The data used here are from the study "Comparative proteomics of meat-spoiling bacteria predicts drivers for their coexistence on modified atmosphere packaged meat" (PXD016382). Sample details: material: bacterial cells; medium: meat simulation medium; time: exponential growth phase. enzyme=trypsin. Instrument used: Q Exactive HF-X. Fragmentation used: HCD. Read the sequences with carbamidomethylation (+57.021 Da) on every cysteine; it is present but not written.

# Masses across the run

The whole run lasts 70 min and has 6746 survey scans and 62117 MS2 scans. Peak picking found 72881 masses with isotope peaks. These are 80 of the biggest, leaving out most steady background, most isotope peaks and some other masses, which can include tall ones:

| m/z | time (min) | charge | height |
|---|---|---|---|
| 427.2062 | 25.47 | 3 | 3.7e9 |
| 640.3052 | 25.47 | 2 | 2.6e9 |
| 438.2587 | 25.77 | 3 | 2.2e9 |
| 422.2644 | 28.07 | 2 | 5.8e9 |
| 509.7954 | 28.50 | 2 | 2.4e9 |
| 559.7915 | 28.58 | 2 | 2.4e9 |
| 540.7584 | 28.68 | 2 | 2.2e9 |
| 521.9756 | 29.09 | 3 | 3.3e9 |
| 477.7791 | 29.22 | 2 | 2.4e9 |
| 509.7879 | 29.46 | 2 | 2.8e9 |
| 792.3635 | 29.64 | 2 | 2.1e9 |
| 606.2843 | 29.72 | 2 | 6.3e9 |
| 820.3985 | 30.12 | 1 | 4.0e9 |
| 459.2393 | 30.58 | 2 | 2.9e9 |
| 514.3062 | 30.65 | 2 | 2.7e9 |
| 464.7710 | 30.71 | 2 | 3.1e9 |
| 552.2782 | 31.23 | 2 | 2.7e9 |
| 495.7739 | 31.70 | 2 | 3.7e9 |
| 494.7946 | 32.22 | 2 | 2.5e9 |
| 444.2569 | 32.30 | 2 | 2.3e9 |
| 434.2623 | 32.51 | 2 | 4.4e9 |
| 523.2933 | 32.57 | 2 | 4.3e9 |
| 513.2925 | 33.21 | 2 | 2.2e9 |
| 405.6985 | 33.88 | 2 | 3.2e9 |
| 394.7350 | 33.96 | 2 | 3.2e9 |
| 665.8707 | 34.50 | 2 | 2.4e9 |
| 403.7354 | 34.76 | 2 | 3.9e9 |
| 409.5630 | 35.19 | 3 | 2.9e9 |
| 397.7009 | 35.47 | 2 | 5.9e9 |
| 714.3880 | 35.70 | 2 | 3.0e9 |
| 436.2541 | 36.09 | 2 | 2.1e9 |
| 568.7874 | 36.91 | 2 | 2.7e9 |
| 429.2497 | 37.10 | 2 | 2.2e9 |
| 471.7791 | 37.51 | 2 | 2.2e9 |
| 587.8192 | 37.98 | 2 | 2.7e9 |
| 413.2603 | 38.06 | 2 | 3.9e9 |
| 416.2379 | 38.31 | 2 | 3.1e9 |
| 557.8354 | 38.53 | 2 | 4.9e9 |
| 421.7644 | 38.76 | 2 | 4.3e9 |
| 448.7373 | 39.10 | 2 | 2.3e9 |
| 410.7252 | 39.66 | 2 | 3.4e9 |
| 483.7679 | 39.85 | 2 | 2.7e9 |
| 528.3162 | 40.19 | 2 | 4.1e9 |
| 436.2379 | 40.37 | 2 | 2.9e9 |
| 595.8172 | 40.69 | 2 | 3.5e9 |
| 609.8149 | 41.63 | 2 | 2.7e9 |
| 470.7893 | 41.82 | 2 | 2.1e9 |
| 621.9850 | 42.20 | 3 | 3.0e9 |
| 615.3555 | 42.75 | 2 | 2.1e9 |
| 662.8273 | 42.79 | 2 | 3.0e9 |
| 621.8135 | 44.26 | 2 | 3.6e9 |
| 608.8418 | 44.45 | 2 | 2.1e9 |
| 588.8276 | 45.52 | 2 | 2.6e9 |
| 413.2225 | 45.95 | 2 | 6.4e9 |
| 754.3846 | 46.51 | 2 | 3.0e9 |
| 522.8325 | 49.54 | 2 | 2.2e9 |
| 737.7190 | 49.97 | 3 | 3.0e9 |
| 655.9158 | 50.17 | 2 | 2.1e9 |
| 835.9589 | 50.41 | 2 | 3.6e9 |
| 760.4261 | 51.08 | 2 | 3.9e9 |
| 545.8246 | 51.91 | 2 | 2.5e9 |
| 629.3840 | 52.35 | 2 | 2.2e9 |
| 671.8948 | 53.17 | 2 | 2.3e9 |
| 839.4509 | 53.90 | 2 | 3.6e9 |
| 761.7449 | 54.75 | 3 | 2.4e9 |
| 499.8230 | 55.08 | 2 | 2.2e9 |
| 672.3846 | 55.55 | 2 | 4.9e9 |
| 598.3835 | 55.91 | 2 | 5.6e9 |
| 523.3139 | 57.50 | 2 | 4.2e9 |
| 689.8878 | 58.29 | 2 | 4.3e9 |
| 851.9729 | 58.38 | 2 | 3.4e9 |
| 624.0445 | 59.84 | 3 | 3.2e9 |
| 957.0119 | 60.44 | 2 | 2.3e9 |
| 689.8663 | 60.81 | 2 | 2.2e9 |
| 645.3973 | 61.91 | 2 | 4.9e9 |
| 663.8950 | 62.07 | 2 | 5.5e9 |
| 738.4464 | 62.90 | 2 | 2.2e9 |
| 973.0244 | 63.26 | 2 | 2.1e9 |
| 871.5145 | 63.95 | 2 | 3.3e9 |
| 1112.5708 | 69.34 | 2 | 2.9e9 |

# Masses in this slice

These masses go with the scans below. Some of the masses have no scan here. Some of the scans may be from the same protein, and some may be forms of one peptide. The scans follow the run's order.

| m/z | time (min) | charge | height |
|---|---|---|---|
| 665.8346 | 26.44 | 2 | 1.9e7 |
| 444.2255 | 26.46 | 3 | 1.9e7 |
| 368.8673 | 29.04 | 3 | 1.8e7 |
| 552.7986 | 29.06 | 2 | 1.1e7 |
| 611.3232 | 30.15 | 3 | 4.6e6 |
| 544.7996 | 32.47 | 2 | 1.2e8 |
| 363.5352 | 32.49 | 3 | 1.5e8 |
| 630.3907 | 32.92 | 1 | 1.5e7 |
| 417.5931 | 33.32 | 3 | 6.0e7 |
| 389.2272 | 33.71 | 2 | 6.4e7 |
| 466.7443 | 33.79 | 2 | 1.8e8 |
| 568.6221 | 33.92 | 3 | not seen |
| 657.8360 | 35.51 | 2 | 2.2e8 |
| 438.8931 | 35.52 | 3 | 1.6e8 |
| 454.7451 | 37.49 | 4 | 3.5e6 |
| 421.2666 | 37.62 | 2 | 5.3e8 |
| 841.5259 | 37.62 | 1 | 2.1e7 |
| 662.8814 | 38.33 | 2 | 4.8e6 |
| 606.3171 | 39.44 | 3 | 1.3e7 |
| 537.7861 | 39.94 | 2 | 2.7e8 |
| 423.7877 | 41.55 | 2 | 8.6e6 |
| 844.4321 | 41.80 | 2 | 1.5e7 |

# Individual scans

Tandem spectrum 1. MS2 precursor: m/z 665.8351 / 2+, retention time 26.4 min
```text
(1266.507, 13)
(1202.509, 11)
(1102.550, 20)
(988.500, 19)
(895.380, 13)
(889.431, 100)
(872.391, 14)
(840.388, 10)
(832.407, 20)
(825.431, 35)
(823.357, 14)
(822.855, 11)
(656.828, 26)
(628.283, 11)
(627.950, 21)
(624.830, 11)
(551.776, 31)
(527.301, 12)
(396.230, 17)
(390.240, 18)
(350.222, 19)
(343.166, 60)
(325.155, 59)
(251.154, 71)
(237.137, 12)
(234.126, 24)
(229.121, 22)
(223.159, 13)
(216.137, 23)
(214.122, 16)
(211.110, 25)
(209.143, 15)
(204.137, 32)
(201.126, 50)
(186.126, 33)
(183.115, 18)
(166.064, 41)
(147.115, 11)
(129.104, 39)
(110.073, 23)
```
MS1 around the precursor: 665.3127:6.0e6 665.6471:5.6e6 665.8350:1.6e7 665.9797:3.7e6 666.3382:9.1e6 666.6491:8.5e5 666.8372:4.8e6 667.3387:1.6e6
Peak assignments:
- imm(H), 110.07
- y1-H2O, 129.10
- y1, 147.12
- y2-H2O, 186.13
- a2, 201.13
- y2, 204.14
- b2-H2O, 211.11
- VN internal, 214.12
- b2, 229.12
- b3-H2O, 325.16
- b3, 343.17
- y4, 390.24
- y5, 527.30
- y11 2+, 551.78
- parent-H2O 2+, 656.83
- y9-CH4SO, 825.43
- y8, 832.41
- y9, 889.43
- y10, 988.50
- y11, 1102.55
Putative peptide: EVNVGSM[Oxidation]AHSVGK
Certainty: very high

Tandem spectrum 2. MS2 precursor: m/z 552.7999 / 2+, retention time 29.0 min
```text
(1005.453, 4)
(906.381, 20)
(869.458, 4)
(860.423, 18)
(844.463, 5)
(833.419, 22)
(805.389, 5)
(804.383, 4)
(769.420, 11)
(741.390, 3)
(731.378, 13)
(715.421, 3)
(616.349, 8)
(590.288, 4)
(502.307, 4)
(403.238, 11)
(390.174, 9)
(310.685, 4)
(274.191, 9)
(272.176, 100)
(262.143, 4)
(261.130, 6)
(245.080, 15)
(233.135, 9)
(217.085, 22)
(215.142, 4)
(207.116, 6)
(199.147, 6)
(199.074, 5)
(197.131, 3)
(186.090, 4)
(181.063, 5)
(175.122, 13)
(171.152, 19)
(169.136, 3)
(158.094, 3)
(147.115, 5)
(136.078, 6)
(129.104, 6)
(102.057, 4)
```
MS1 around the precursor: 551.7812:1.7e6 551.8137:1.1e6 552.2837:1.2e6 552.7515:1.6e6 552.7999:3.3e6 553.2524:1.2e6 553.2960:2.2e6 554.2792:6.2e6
Peak assignments:
- imm(E), 102.06
- y1-NH3, 158.09
- y1, 175.12
- b2-CH4SO, 197.13
- a2, 233.14
- b2, 261.13
- y2, 272.18
- b3, 390.17
- b5, 590.29
- y6, 715.42
- b7-CH4SO, 769.42
- b7, 833.42
- y7, 844.46
Putative peptide: M[Oxidation]IEISKDPR
Certainty: very high
Further peaks fit a co-eluting peptide: DEEDNVEVR (2+, m/z 552.75): b2 245.08, y2 274.19, y3 403.24, y4 502.31, y5 616.35, y6 731.38, y7 860.42

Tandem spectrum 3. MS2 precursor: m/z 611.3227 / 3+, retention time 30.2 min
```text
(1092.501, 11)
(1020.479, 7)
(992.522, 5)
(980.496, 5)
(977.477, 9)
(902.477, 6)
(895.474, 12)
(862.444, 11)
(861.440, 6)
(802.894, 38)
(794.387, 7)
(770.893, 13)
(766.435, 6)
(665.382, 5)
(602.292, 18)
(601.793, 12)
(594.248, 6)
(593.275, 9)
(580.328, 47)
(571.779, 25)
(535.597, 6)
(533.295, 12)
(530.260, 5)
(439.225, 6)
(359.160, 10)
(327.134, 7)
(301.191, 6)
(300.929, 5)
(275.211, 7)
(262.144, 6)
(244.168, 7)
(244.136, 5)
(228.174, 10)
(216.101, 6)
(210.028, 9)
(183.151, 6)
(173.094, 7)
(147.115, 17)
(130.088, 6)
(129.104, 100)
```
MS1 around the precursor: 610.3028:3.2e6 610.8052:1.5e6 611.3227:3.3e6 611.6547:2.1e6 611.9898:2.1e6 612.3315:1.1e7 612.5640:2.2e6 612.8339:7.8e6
Peak assignments:
- y1-H2O, 129.10
- y1-NH3, 130.09
- y1, 147.12
- b2, 228.17
- y2, 275.21
- y14 3+, 535.60
- y14-CH4SO 2+, 770.89
- y14-NH3 2+, 794.39
- y14 2+, 802.89
- y8, 992.52
Putative peptide: KVPNDSQANM[Oxidation]DDILKK
Certainty: high

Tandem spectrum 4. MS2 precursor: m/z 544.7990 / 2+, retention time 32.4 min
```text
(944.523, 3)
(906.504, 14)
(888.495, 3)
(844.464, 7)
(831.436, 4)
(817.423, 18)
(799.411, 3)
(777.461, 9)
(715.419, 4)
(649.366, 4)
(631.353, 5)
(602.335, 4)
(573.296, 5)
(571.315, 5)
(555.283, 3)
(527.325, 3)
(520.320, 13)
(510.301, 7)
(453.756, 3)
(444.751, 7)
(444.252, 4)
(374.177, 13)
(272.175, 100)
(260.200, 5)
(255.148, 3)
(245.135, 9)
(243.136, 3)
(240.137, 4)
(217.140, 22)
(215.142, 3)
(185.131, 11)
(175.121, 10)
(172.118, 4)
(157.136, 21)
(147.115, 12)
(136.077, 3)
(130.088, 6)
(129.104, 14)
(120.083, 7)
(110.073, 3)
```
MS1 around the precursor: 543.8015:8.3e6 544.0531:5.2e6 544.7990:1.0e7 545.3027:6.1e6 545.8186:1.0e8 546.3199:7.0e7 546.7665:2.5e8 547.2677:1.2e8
Relative to scan 2, the neutral mass is about 16.00 Da lighter. The peaks in common include that scan's y1, y2, y6 and y7. Moved by the same mass: scan 2's b2 to 245.14, b3 to 374.18, b7 to 817.42.
Peak assignments:
- y1, 175.12
- IE-CO internal, 215.14
- a2, 217.14
- IE internal, 243.14
- b2, 245.14
- y2-NH3, 255.15
- y2, 272.18
- b3, 374.18
- ISKD internal, 444.25
- y5, 602.34
- y6, 715.42
- b7-H2O, 799.41
- b7, 817.42
- y7, 844.46
Putative peptide: MIEISKDPR
Certainty: very high

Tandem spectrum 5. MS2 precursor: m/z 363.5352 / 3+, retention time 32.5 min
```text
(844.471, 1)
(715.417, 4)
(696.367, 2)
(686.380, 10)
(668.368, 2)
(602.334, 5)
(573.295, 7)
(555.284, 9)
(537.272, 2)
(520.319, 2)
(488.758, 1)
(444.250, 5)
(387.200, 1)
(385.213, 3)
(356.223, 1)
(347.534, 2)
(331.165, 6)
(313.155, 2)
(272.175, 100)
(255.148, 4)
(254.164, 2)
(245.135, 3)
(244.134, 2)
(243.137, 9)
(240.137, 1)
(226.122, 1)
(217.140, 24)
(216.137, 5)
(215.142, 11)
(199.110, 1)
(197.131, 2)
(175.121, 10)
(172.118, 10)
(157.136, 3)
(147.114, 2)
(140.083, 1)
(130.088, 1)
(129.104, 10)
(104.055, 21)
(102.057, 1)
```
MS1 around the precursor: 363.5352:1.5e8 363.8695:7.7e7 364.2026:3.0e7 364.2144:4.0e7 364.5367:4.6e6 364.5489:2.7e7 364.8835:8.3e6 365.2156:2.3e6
Same neutral mass as scan 4, at another charge and at about the same time. The peaks in common include scan 4's b2, y1, y2, y5, y6 and y7.
Peak assignments:
- imm(E), 102.06
- imm(M), 104.06
- y1, 175.12
- IE-CO internal, 215.14
- SK internal, 216.14
- a2, 217.14
- IE internal, 243.14
- KD internal, 244.13
- b2, 245.14
- y2-H2O, 254.16
- y2-NH3, 255.15
- y2, 272.18
- SKD-H2O internal, 313.16
- SKD internal, 331.17
- IEI internal, 356.22
- y3, 387.20
- ISKD internal, 444.25
- y5, 602.33
- y6, 715.42
- y7, 844.47
Putative peptide: MIEISKDPR
Certainty: very high

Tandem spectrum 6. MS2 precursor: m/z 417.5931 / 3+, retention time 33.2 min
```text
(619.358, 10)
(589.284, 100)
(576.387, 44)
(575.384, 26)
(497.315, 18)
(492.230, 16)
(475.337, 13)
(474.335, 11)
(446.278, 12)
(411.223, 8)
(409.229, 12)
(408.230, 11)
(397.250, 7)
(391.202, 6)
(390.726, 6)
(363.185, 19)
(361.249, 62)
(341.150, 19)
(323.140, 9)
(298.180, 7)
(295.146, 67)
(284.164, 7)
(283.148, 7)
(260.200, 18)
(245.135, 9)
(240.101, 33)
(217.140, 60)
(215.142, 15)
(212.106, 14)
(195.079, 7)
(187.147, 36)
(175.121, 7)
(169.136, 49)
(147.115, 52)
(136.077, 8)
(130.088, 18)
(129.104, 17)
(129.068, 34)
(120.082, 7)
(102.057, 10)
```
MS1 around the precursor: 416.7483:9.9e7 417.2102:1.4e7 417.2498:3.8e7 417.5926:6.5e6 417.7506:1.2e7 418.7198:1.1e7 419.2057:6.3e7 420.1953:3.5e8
Peak assignments:
- y1-NH3, 130.09
- y1, 147.12
- b3-H2O 2+, 169.14
- b5-NH3 2+, 298.18
- y5, 497.32
Putative peptide: KLIEQAAPPGVK
Certainty: low

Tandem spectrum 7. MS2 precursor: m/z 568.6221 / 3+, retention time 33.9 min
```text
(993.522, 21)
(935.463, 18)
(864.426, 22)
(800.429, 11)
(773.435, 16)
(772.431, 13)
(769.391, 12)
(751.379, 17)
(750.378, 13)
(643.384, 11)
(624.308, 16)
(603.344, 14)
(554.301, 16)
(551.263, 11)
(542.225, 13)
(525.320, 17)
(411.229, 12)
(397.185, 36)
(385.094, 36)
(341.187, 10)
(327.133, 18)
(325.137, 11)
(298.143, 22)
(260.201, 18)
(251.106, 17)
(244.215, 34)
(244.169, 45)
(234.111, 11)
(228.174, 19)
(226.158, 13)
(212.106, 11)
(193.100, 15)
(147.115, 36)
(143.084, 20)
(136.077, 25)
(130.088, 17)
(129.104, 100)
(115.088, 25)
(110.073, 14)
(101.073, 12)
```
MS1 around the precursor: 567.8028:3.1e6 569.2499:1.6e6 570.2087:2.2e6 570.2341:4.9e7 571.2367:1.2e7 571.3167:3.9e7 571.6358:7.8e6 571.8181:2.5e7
Relative to scan 3, this peptide measures about 128.10 Da lighter. Recurring here: scan 3's b2 and y1. Shifted by that mass: scan 3's y8 to 864.43 (y7 here).
Peak assignments:
- imm(Q), 101.07
- y1-H2O, 129.10
- y1-NH3, 130.09
- y1, 147.12
- b2, 228.17
- y2, 260.20
- PND internal, 327.13
- PNDSQ internal, 542.23
- b10 2+, 551.26
- b5, 554.30
- y5, 603.34
- b6-NH3, 624.31
- y6, 750.38
- b7-H2O, 751.38
- b7, 769.39
- y7-CH4SO, 800.43
- y7, 864.43
- y8, 935.46
Putative peptide: KVPNDSQANM[Oxidation]DDILK
Certainty: very high

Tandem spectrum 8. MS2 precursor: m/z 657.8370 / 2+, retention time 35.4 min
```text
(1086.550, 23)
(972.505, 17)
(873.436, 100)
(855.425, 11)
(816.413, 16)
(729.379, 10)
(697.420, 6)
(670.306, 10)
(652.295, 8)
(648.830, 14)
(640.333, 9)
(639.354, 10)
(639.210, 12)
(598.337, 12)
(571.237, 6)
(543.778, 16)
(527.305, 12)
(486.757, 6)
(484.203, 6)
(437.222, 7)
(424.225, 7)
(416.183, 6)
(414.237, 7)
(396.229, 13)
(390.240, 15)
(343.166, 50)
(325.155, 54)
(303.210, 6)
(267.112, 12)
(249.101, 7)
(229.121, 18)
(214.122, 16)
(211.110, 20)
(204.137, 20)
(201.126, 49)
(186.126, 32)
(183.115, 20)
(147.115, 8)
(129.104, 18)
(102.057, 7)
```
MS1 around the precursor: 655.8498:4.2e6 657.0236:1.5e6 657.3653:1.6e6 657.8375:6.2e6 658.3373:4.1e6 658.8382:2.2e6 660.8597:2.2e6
Compared with scan 1, this peptide measures about 16.00 Da lighter. The peaks in common include that scan's b2, b3, y1, y2, y4 and y5. Moved by the same mass, divided by the ion's charge: scan 1's y8 to 816.41, y9 to 873.44, y10 to 972.51, y11 to 1086.55, y11 2+ to 543.78.
Peak assignments:
- a1, 102.06
- y1-H2O, 129.10
- y1, 147.12
- y2-H2O, 186.13
- a2, 201.13
- y2, 204.14
- b2-H2O, 211.11
- VN internal, 214.12
- b2, 229.12
- y3, 303.21
- b3-H2O, 325.16
- b3, 343.17
- y4, 390.24
- b4-H2O, 424.23
- y9 2+, 437.22
- y10 2+, 486.76
- y5, 527.31
- y11 2+, 543.78
- y6, 598.34
- parent-H2O 2+, 648.83
- y7, 729.38
- y8, 816.41
- y9-H2O, 855.43
- y9, 873.44
- y10, 972.51
- y11, 1086.55
Putative peptide: EVNVGSMAHSVGK
Certainty: very high

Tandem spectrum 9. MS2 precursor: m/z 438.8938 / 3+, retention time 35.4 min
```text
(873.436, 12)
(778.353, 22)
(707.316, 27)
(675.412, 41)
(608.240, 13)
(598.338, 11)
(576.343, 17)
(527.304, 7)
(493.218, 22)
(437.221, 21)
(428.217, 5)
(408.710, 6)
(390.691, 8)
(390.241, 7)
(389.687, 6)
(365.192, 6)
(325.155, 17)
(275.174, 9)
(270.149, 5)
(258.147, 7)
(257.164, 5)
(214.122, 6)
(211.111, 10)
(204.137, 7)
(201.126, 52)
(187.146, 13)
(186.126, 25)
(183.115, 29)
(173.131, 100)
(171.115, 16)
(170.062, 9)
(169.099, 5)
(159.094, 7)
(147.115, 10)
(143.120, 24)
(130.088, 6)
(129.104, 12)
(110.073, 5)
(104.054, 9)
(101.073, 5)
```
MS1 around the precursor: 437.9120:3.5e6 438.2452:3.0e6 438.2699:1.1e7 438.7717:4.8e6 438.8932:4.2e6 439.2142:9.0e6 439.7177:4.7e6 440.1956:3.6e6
The same neutral mass as scan 8, in a different charge state and at about the same time. The peaks in common include that scan's y1, y2, y4, y5, y6, y9 and y9 2+.
Peak assignments:
- imm(M), 104.05
- imm(H), 110.07
- y1-H2O, 129.10
- y1-NH3, 130.09
- y1, 147.12
- y2-H2O, 186.13
- a2, 201.13
- y2, 204.14
- b2-H2O, 211.11
- b3-H2O, 325.16
- y7 2+, 365.19
- y4, 390.24
- y8 2+, 408.71
- y9-H2O 2+, 428.22
- y9 2+, 437.22
- y5, 527.30
- y6, 598.34
- y9, 873.44
Putative peptide: EVNVGSMAHSVGK
Certainty: very high

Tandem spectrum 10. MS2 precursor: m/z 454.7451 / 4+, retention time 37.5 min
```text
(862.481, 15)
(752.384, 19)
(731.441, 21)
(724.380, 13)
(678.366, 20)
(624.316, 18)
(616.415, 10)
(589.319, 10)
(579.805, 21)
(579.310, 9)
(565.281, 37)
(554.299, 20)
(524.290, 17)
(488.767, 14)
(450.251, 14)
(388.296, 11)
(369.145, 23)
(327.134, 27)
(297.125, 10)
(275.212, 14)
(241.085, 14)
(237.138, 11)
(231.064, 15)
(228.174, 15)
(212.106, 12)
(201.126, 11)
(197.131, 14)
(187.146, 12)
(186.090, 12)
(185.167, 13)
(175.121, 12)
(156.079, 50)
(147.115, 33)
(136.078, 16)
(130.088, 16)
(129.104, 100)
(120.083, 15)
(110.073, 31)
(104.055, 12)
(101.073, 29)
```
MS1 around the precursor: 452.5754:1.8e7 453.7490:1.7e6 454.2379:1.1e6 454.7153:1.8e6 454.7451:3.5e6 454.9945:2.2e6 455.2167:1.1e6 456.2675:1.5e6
Against scan 3, the neutral mass is about 15.99 Da lighter. The peaks in common include scan 3's b2, y1 and y2.
Peak assignments:
- imm(Q), 101.07
- imm(M), 104.06
- y1-H2O, 129.10
- y1-NH3, 130.09
- y1, 147.12
- b2, 228.17
- y2, 275.21
- PND internal, 327.13
- y3, 388.30
- y8 2+, 488.77
- y9 2+, 524.29
- b5, 554.30
- y10-H2O 2+, 579.31
- y10-NH3 2+, 579.81
- y5, 616.42
- y6, 731.44
- y7, 862.48
Putative peptide: KVPNDSQANMDDILKK
Certainty: very high

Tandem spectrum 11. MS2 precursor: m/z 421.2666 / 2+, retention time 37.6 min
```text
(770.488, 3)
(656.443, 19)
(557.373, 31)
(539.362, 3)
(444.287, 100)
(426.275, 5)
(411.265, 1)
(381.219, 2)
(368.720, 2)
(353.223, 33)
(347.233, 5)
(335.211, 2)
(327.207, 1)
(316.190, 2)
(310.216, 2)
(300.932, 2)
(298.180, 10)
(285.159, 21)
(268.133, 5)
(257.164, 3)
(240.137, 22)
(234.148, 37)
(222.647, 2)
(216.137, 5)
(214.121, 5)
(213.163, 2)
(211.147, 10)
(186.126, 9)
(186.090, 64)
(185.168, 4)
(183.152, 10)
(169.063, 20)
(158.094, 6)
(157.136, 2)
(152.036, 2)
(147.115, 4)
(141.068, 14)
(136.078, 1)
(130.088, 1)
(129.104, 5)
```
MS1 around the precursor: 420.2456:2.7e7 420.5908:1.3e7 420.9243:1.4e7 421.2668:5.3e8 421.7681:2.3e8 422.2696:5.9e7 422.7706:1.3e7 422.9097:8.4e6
Peak assignments:
- y1-H2O, 129.10
- y1-NH3, 130.09
- y1, 147.12
- a2, 158.09
- b2-NH3, 169.06
- IP-CO internal, 183.15
- VI-CO internal, 185.17
- b2, 186.09
- NV-CO internal, 186.13
- IP internal, 211.15
- VI internal, 213.16
- NV internal, 214.12
- y2-H2O, 216.14
- y4 2+, 222.65
- y2, 234.15
- a3, 257.16
- b3-NH3, 268.13
- b3, 285.16
- PIS internal, 298.18
- VIP internal, 310.22
- NVI internal, 327.21
- y3, 347.23
- b4-NH3, 381.22
- IPIS internal, 411.27
- y4-H2O, 426.28
- y4, 444.29
- y5-H2O, 539.36
- y5, 557.37
- y6, 656.44
- y7, 770.49
Putative peptide: ANVIPISK
Certainty: very high

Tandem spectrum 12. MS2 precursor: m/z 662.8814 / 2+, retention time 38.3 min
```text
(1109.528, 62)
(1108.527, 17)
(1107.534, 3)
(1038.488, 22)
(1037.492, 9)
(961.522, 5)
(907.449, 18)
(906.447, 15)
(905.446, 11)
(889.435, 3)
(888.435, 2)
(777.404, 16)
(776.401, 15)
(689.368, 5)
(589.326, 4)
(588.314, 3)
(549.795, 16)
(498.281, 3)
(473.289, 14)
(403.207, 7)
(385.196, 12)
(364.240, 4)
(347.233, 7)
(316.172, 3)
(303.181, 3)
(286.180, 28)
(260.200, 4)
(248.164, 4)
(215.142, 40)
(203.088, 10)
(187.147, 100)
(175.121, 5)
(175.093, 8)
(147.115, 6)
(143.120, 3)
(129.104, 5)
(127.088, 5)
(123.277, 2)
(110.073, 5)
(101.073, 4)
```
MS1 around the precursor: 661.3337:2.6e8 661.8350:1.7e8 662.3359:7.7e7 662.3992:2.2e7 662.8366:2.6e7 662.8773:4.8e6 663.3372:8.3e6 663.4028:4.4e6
Peak assignments:
- imm(Q), 101.07
- imm(H), 110.07
- y1-H2O, 129.10
- y1, 147.12
- y2, 248.16
- b3, 364.24
- y10 2+, 549.80
- y9, 961.52
Putative peptide: LLHGQVATAWTK
Certainty: high
Further peaks fit a co-eluting peptide: TIAMESTDGLQR (2+, m/z 661.33): y1 175.12, b2 215.14, b3 286.18, y2 303.18, y4 473.29, y5 588.31, y6 689.37, y7 776.40, y8 905.45

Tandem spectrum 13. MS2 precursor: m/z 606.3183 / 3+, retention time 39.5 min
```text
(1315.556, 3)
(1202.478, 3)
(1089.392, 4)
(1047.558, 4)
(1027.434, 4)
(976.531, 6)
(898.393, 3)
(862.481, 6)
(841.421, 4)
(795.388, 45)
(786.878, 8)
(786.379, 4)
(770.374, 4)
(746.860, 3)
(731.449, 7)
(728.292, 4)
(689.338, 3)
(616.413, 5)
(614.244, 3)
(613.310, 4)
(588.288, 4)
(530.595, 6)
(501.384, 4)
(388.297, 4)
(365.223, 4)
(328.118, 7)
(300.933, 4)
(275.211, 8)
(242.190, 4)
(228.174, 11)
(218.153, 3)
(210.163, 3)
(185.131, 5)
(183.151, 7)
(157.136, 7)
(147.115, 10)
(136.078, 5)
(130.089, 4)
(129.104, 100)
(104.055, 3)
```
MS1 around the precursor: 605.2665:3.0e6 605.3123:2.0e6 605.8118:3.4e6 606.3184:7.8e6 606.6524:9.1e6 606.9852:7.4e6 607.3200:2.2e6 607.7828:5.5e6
Compared with scan 10, the neutral mass is about 0.98 Da heavier. Recurring here: that scan's b2, y1, y2, y3, y5, y6 and y7.
Peak assignments:
- imm(M), 104.06
- y1-H2O, 129.10
- y1-NH3, 130.09
- y1, 147.12
- b2-H2O, 210.16
- b2, 228.17
- LK internal, 242.19
- y2, 275.21
- PN[Deamidated]D internal, 328.12
- y3, 388.30
- y4, 501.38
- y14 3+, 530.60
- y5, 616.41
- y12 2+, 689.34
- y6, 731.45
- y13 2+, 746.86
- b7, 770.37
- y14-H2O 2+, 786.38
- y14-NH3 2+, 786.88
- y14 2+, 795.39
- b8, 841.42
- y7, 862.48
- y8, 976.53
- y9, 1047.56
Putative peptide: KVPN[Deamidated]DSQANMDDILKK
Certainty: high

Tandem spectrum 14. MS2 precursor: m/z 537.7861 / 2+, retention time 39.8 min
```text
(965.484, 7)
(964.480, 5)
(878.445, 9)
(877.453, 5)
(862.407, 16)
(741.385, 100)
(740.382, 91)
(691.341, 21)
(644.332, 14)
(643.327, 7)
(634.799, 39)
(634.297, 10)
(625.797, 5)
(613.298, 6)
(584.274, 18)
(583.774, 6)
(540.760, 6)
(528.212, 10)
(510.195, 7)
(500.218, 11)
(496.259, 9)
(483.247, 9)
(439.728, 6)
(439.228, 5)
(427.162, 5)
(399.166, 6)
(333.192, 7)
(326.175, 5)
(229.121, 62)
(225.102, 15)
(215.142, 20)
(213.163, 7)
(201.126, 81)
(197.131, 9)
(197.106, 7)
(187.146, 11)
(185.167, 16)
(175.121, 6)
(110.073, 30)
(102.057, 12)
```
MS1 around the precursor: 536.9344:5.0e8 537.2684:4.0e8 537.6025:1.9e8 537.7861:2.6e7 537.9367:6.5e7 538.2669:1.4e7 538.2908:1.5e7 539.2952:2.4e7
Peak assignments:
- a2, 185.17
- b2, 213.16
- y6, 644.33
- y8, 862.41
Putative peptide: VLSMGPEDVK
Certainty: low

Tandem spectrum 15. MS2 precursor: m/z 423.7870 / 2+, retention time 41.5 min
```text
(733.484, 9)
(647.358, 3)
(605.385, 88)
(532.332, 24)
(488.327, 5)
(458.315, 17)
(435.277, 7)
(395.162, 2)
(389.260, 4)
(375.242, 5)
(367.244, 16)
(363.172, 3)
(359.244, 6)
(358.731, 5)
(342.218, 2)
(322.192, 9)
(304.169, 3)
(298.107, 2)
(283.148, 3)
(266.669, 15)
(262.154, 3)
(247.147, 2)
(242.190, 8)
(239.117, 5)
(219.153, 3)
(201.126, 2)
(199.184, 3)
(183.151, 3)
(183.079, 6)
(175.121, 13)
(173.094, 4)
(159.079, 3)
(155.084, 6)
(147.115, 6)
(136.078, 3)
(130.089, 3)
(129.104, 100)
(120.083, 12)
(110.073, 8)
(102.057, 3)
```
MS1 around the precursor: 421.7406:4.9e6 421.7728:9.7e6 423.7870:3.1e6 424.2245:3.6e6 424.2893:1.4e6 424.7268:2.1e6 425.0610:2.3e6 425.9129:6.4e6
Peak assignments:
- imm(F), 120.08
- y1, 175.12
- FV-CO internal, 219.15
- b2, 242.19
- FV internal, 247.15
- y3-NH3, 342.22
- y6-NH3 2+, 358.73
- y3, 359.24
- y6 2+, 367.24
- KFV internal, 375.24
- b3, 389.26
- y4, 458.32
- b4, 488.33
- y5, 605.39
- y6, 733.48
Putative peptide: IKFVLAR
Certainty: very high

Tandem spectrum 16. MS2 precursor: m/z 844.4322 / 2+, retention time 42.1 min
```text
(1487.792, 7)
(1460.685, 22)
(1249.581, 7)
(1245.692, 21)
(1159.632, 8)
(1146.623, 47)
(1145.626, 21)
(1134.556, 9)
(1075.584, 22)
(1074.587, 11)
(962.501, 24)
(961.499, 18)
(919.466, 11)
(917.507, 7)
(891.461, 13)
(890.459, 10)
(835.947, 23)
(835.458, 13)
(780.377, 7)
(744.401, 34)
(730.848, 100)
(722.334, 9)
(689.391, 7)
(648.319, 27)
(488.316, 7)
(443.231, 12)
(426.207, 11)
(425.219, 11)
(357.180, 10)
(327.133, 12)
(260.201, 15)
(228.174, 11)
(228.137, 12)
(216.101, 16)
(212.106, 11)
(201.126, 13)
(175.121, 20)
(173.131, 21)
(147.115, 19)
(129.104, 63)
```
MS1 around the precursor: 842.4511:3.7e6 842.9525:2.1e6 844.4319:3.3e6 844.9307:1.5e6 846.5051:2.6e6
Compared with scan 7, the neutral mass is about 15.99 Da lighter. Recurring here: scan 7's b2, y1 and y2. Moved by the same mass: scan 7's y8 to 919.47.
Peak assignments:
- y1-H2O, 129.10
- y1, 147.12
- b2, 228.17
- y2, 260.20
- PND internal, 327.13
- VPND internal, 426.21
- y4, 488.32
- y13-NH3 2+, 722.33
- y13 2+, 730.85
- y14 2+, 780.38
- y8, 919.47
- y10, 1134.56
- y11, 1249.58
- y13, 1460.69
Putative peptide: KVPNDSQANMDDILK
Certainty: very high

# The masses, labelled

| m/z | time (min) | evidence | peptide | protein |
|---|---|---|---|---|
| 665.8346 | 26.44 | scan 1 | EVNVGSM[Oxidation]AHSVGK | PTS system mannose-specific EIIAB component (A0A2R8A4Z0) |
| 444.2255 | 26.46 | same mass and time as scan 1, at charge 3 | EVNVGSM[Oxidation]AHSVGK | PTS system mannose-specific EIIAB component (A0A2R8A4Z0) |
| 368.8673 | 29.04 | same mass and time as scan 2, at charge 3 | M[Oxidation]IEISKDPR | PTS system mannose-specific EIIAB component (A0A2R8A4Z0) |
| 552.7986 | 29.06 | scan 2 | M[Oxidation]IEISKDPR | PTS system mannose-specific EIIAB component (A0A2R8A4Z0) |
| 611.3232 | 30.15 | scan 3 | KVPNDSQANM[Oxidation]DDILKK | PTS system mannose-specific EIIAB component (A0A2R8A4Z0) |
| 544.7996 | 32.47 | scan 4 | MIEISKDPR | PTS system mannose-specific EIIAB component (A0A2R8A4Z0) |
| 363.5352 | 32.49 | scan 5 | MIEISKDPR | PTS system mannose-specific EIIAB component (A0A2R8A4Z0) |
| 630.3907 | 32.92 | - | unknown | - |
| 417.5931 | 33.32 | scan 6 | KLIEQAAPPGVK (uncertain) | PTS system mannose-specific EIIAB component (A0A2R8A4Z0), if the peptide is right |
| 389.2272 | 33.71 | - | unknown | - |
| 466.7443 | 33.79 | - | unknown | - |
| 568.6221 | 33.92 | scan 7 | KVPNDSQANM[Oxidation]DDILK | PTS system mannose-specific EIIAB component (A0A2R8A4Z0) |
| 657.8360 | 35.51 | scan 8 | EVNVGSMAHSVGK | PTS system mannose-specific EIIAB component (A0A2R8A4Z0) |
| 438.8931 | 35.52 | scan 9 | EVNVGSMAHSVGK | PTS system mannose-specific EIIAB component (A0A2R8A4Z0) |
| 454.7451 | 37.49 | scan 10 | KVPNDSQANMDDILKK | PTS system mannose-specific EIIAB component (A0A2R8A4Z0) |
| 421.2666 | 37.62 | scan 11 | ANVIPISK | PTS system mannose-specific EIIAB component (A0A2R8A4Z0) |
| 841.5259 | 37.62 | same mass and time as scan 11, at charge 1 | ANVIPISK | PTS system mannose-specific EIIAB component (A0A2R8A4Z0) |
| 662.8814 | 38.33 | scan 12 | LLHGQVATAWTK | PTS system mannose-specific EIIAB component (A0A2R8A4Z0) |
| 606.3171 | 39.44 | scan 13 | KVPN[Deamidated]DSQANMDDILKK | PTS system mannose-specific EIIAB component (A0A2R8A4Z0) |
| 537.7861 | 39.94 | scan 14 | VLSMGPEDVK (uncertain) | PTS system mannose-specific EIIAB component (A0A2R8A4Z0), if the peptide is right |
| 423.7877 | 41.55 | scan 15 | IKFVLAR | PTS system mannose-specific EIIAB component (A0A2R8A4Z0) |
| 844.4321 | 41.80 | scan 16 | KVPNDSQANMDDILK | PTS system mannose-specific EIIAB component (A0A2R8A4Z0) |

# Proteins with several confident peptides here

- Scans 1, 2, 3, 4, 5, 7, 8, 9, 10, 11, 12, 13, 15 and 16: 7 peptides of PTS system mannose-specific EIIAB component (CKN69_02930, A0A2R8A4Z0). These scans cover residues 164-170, 175-186, 220-236, 264-276 and 307-322 of its 331 residues. Scans 6 and 14 may belong here too.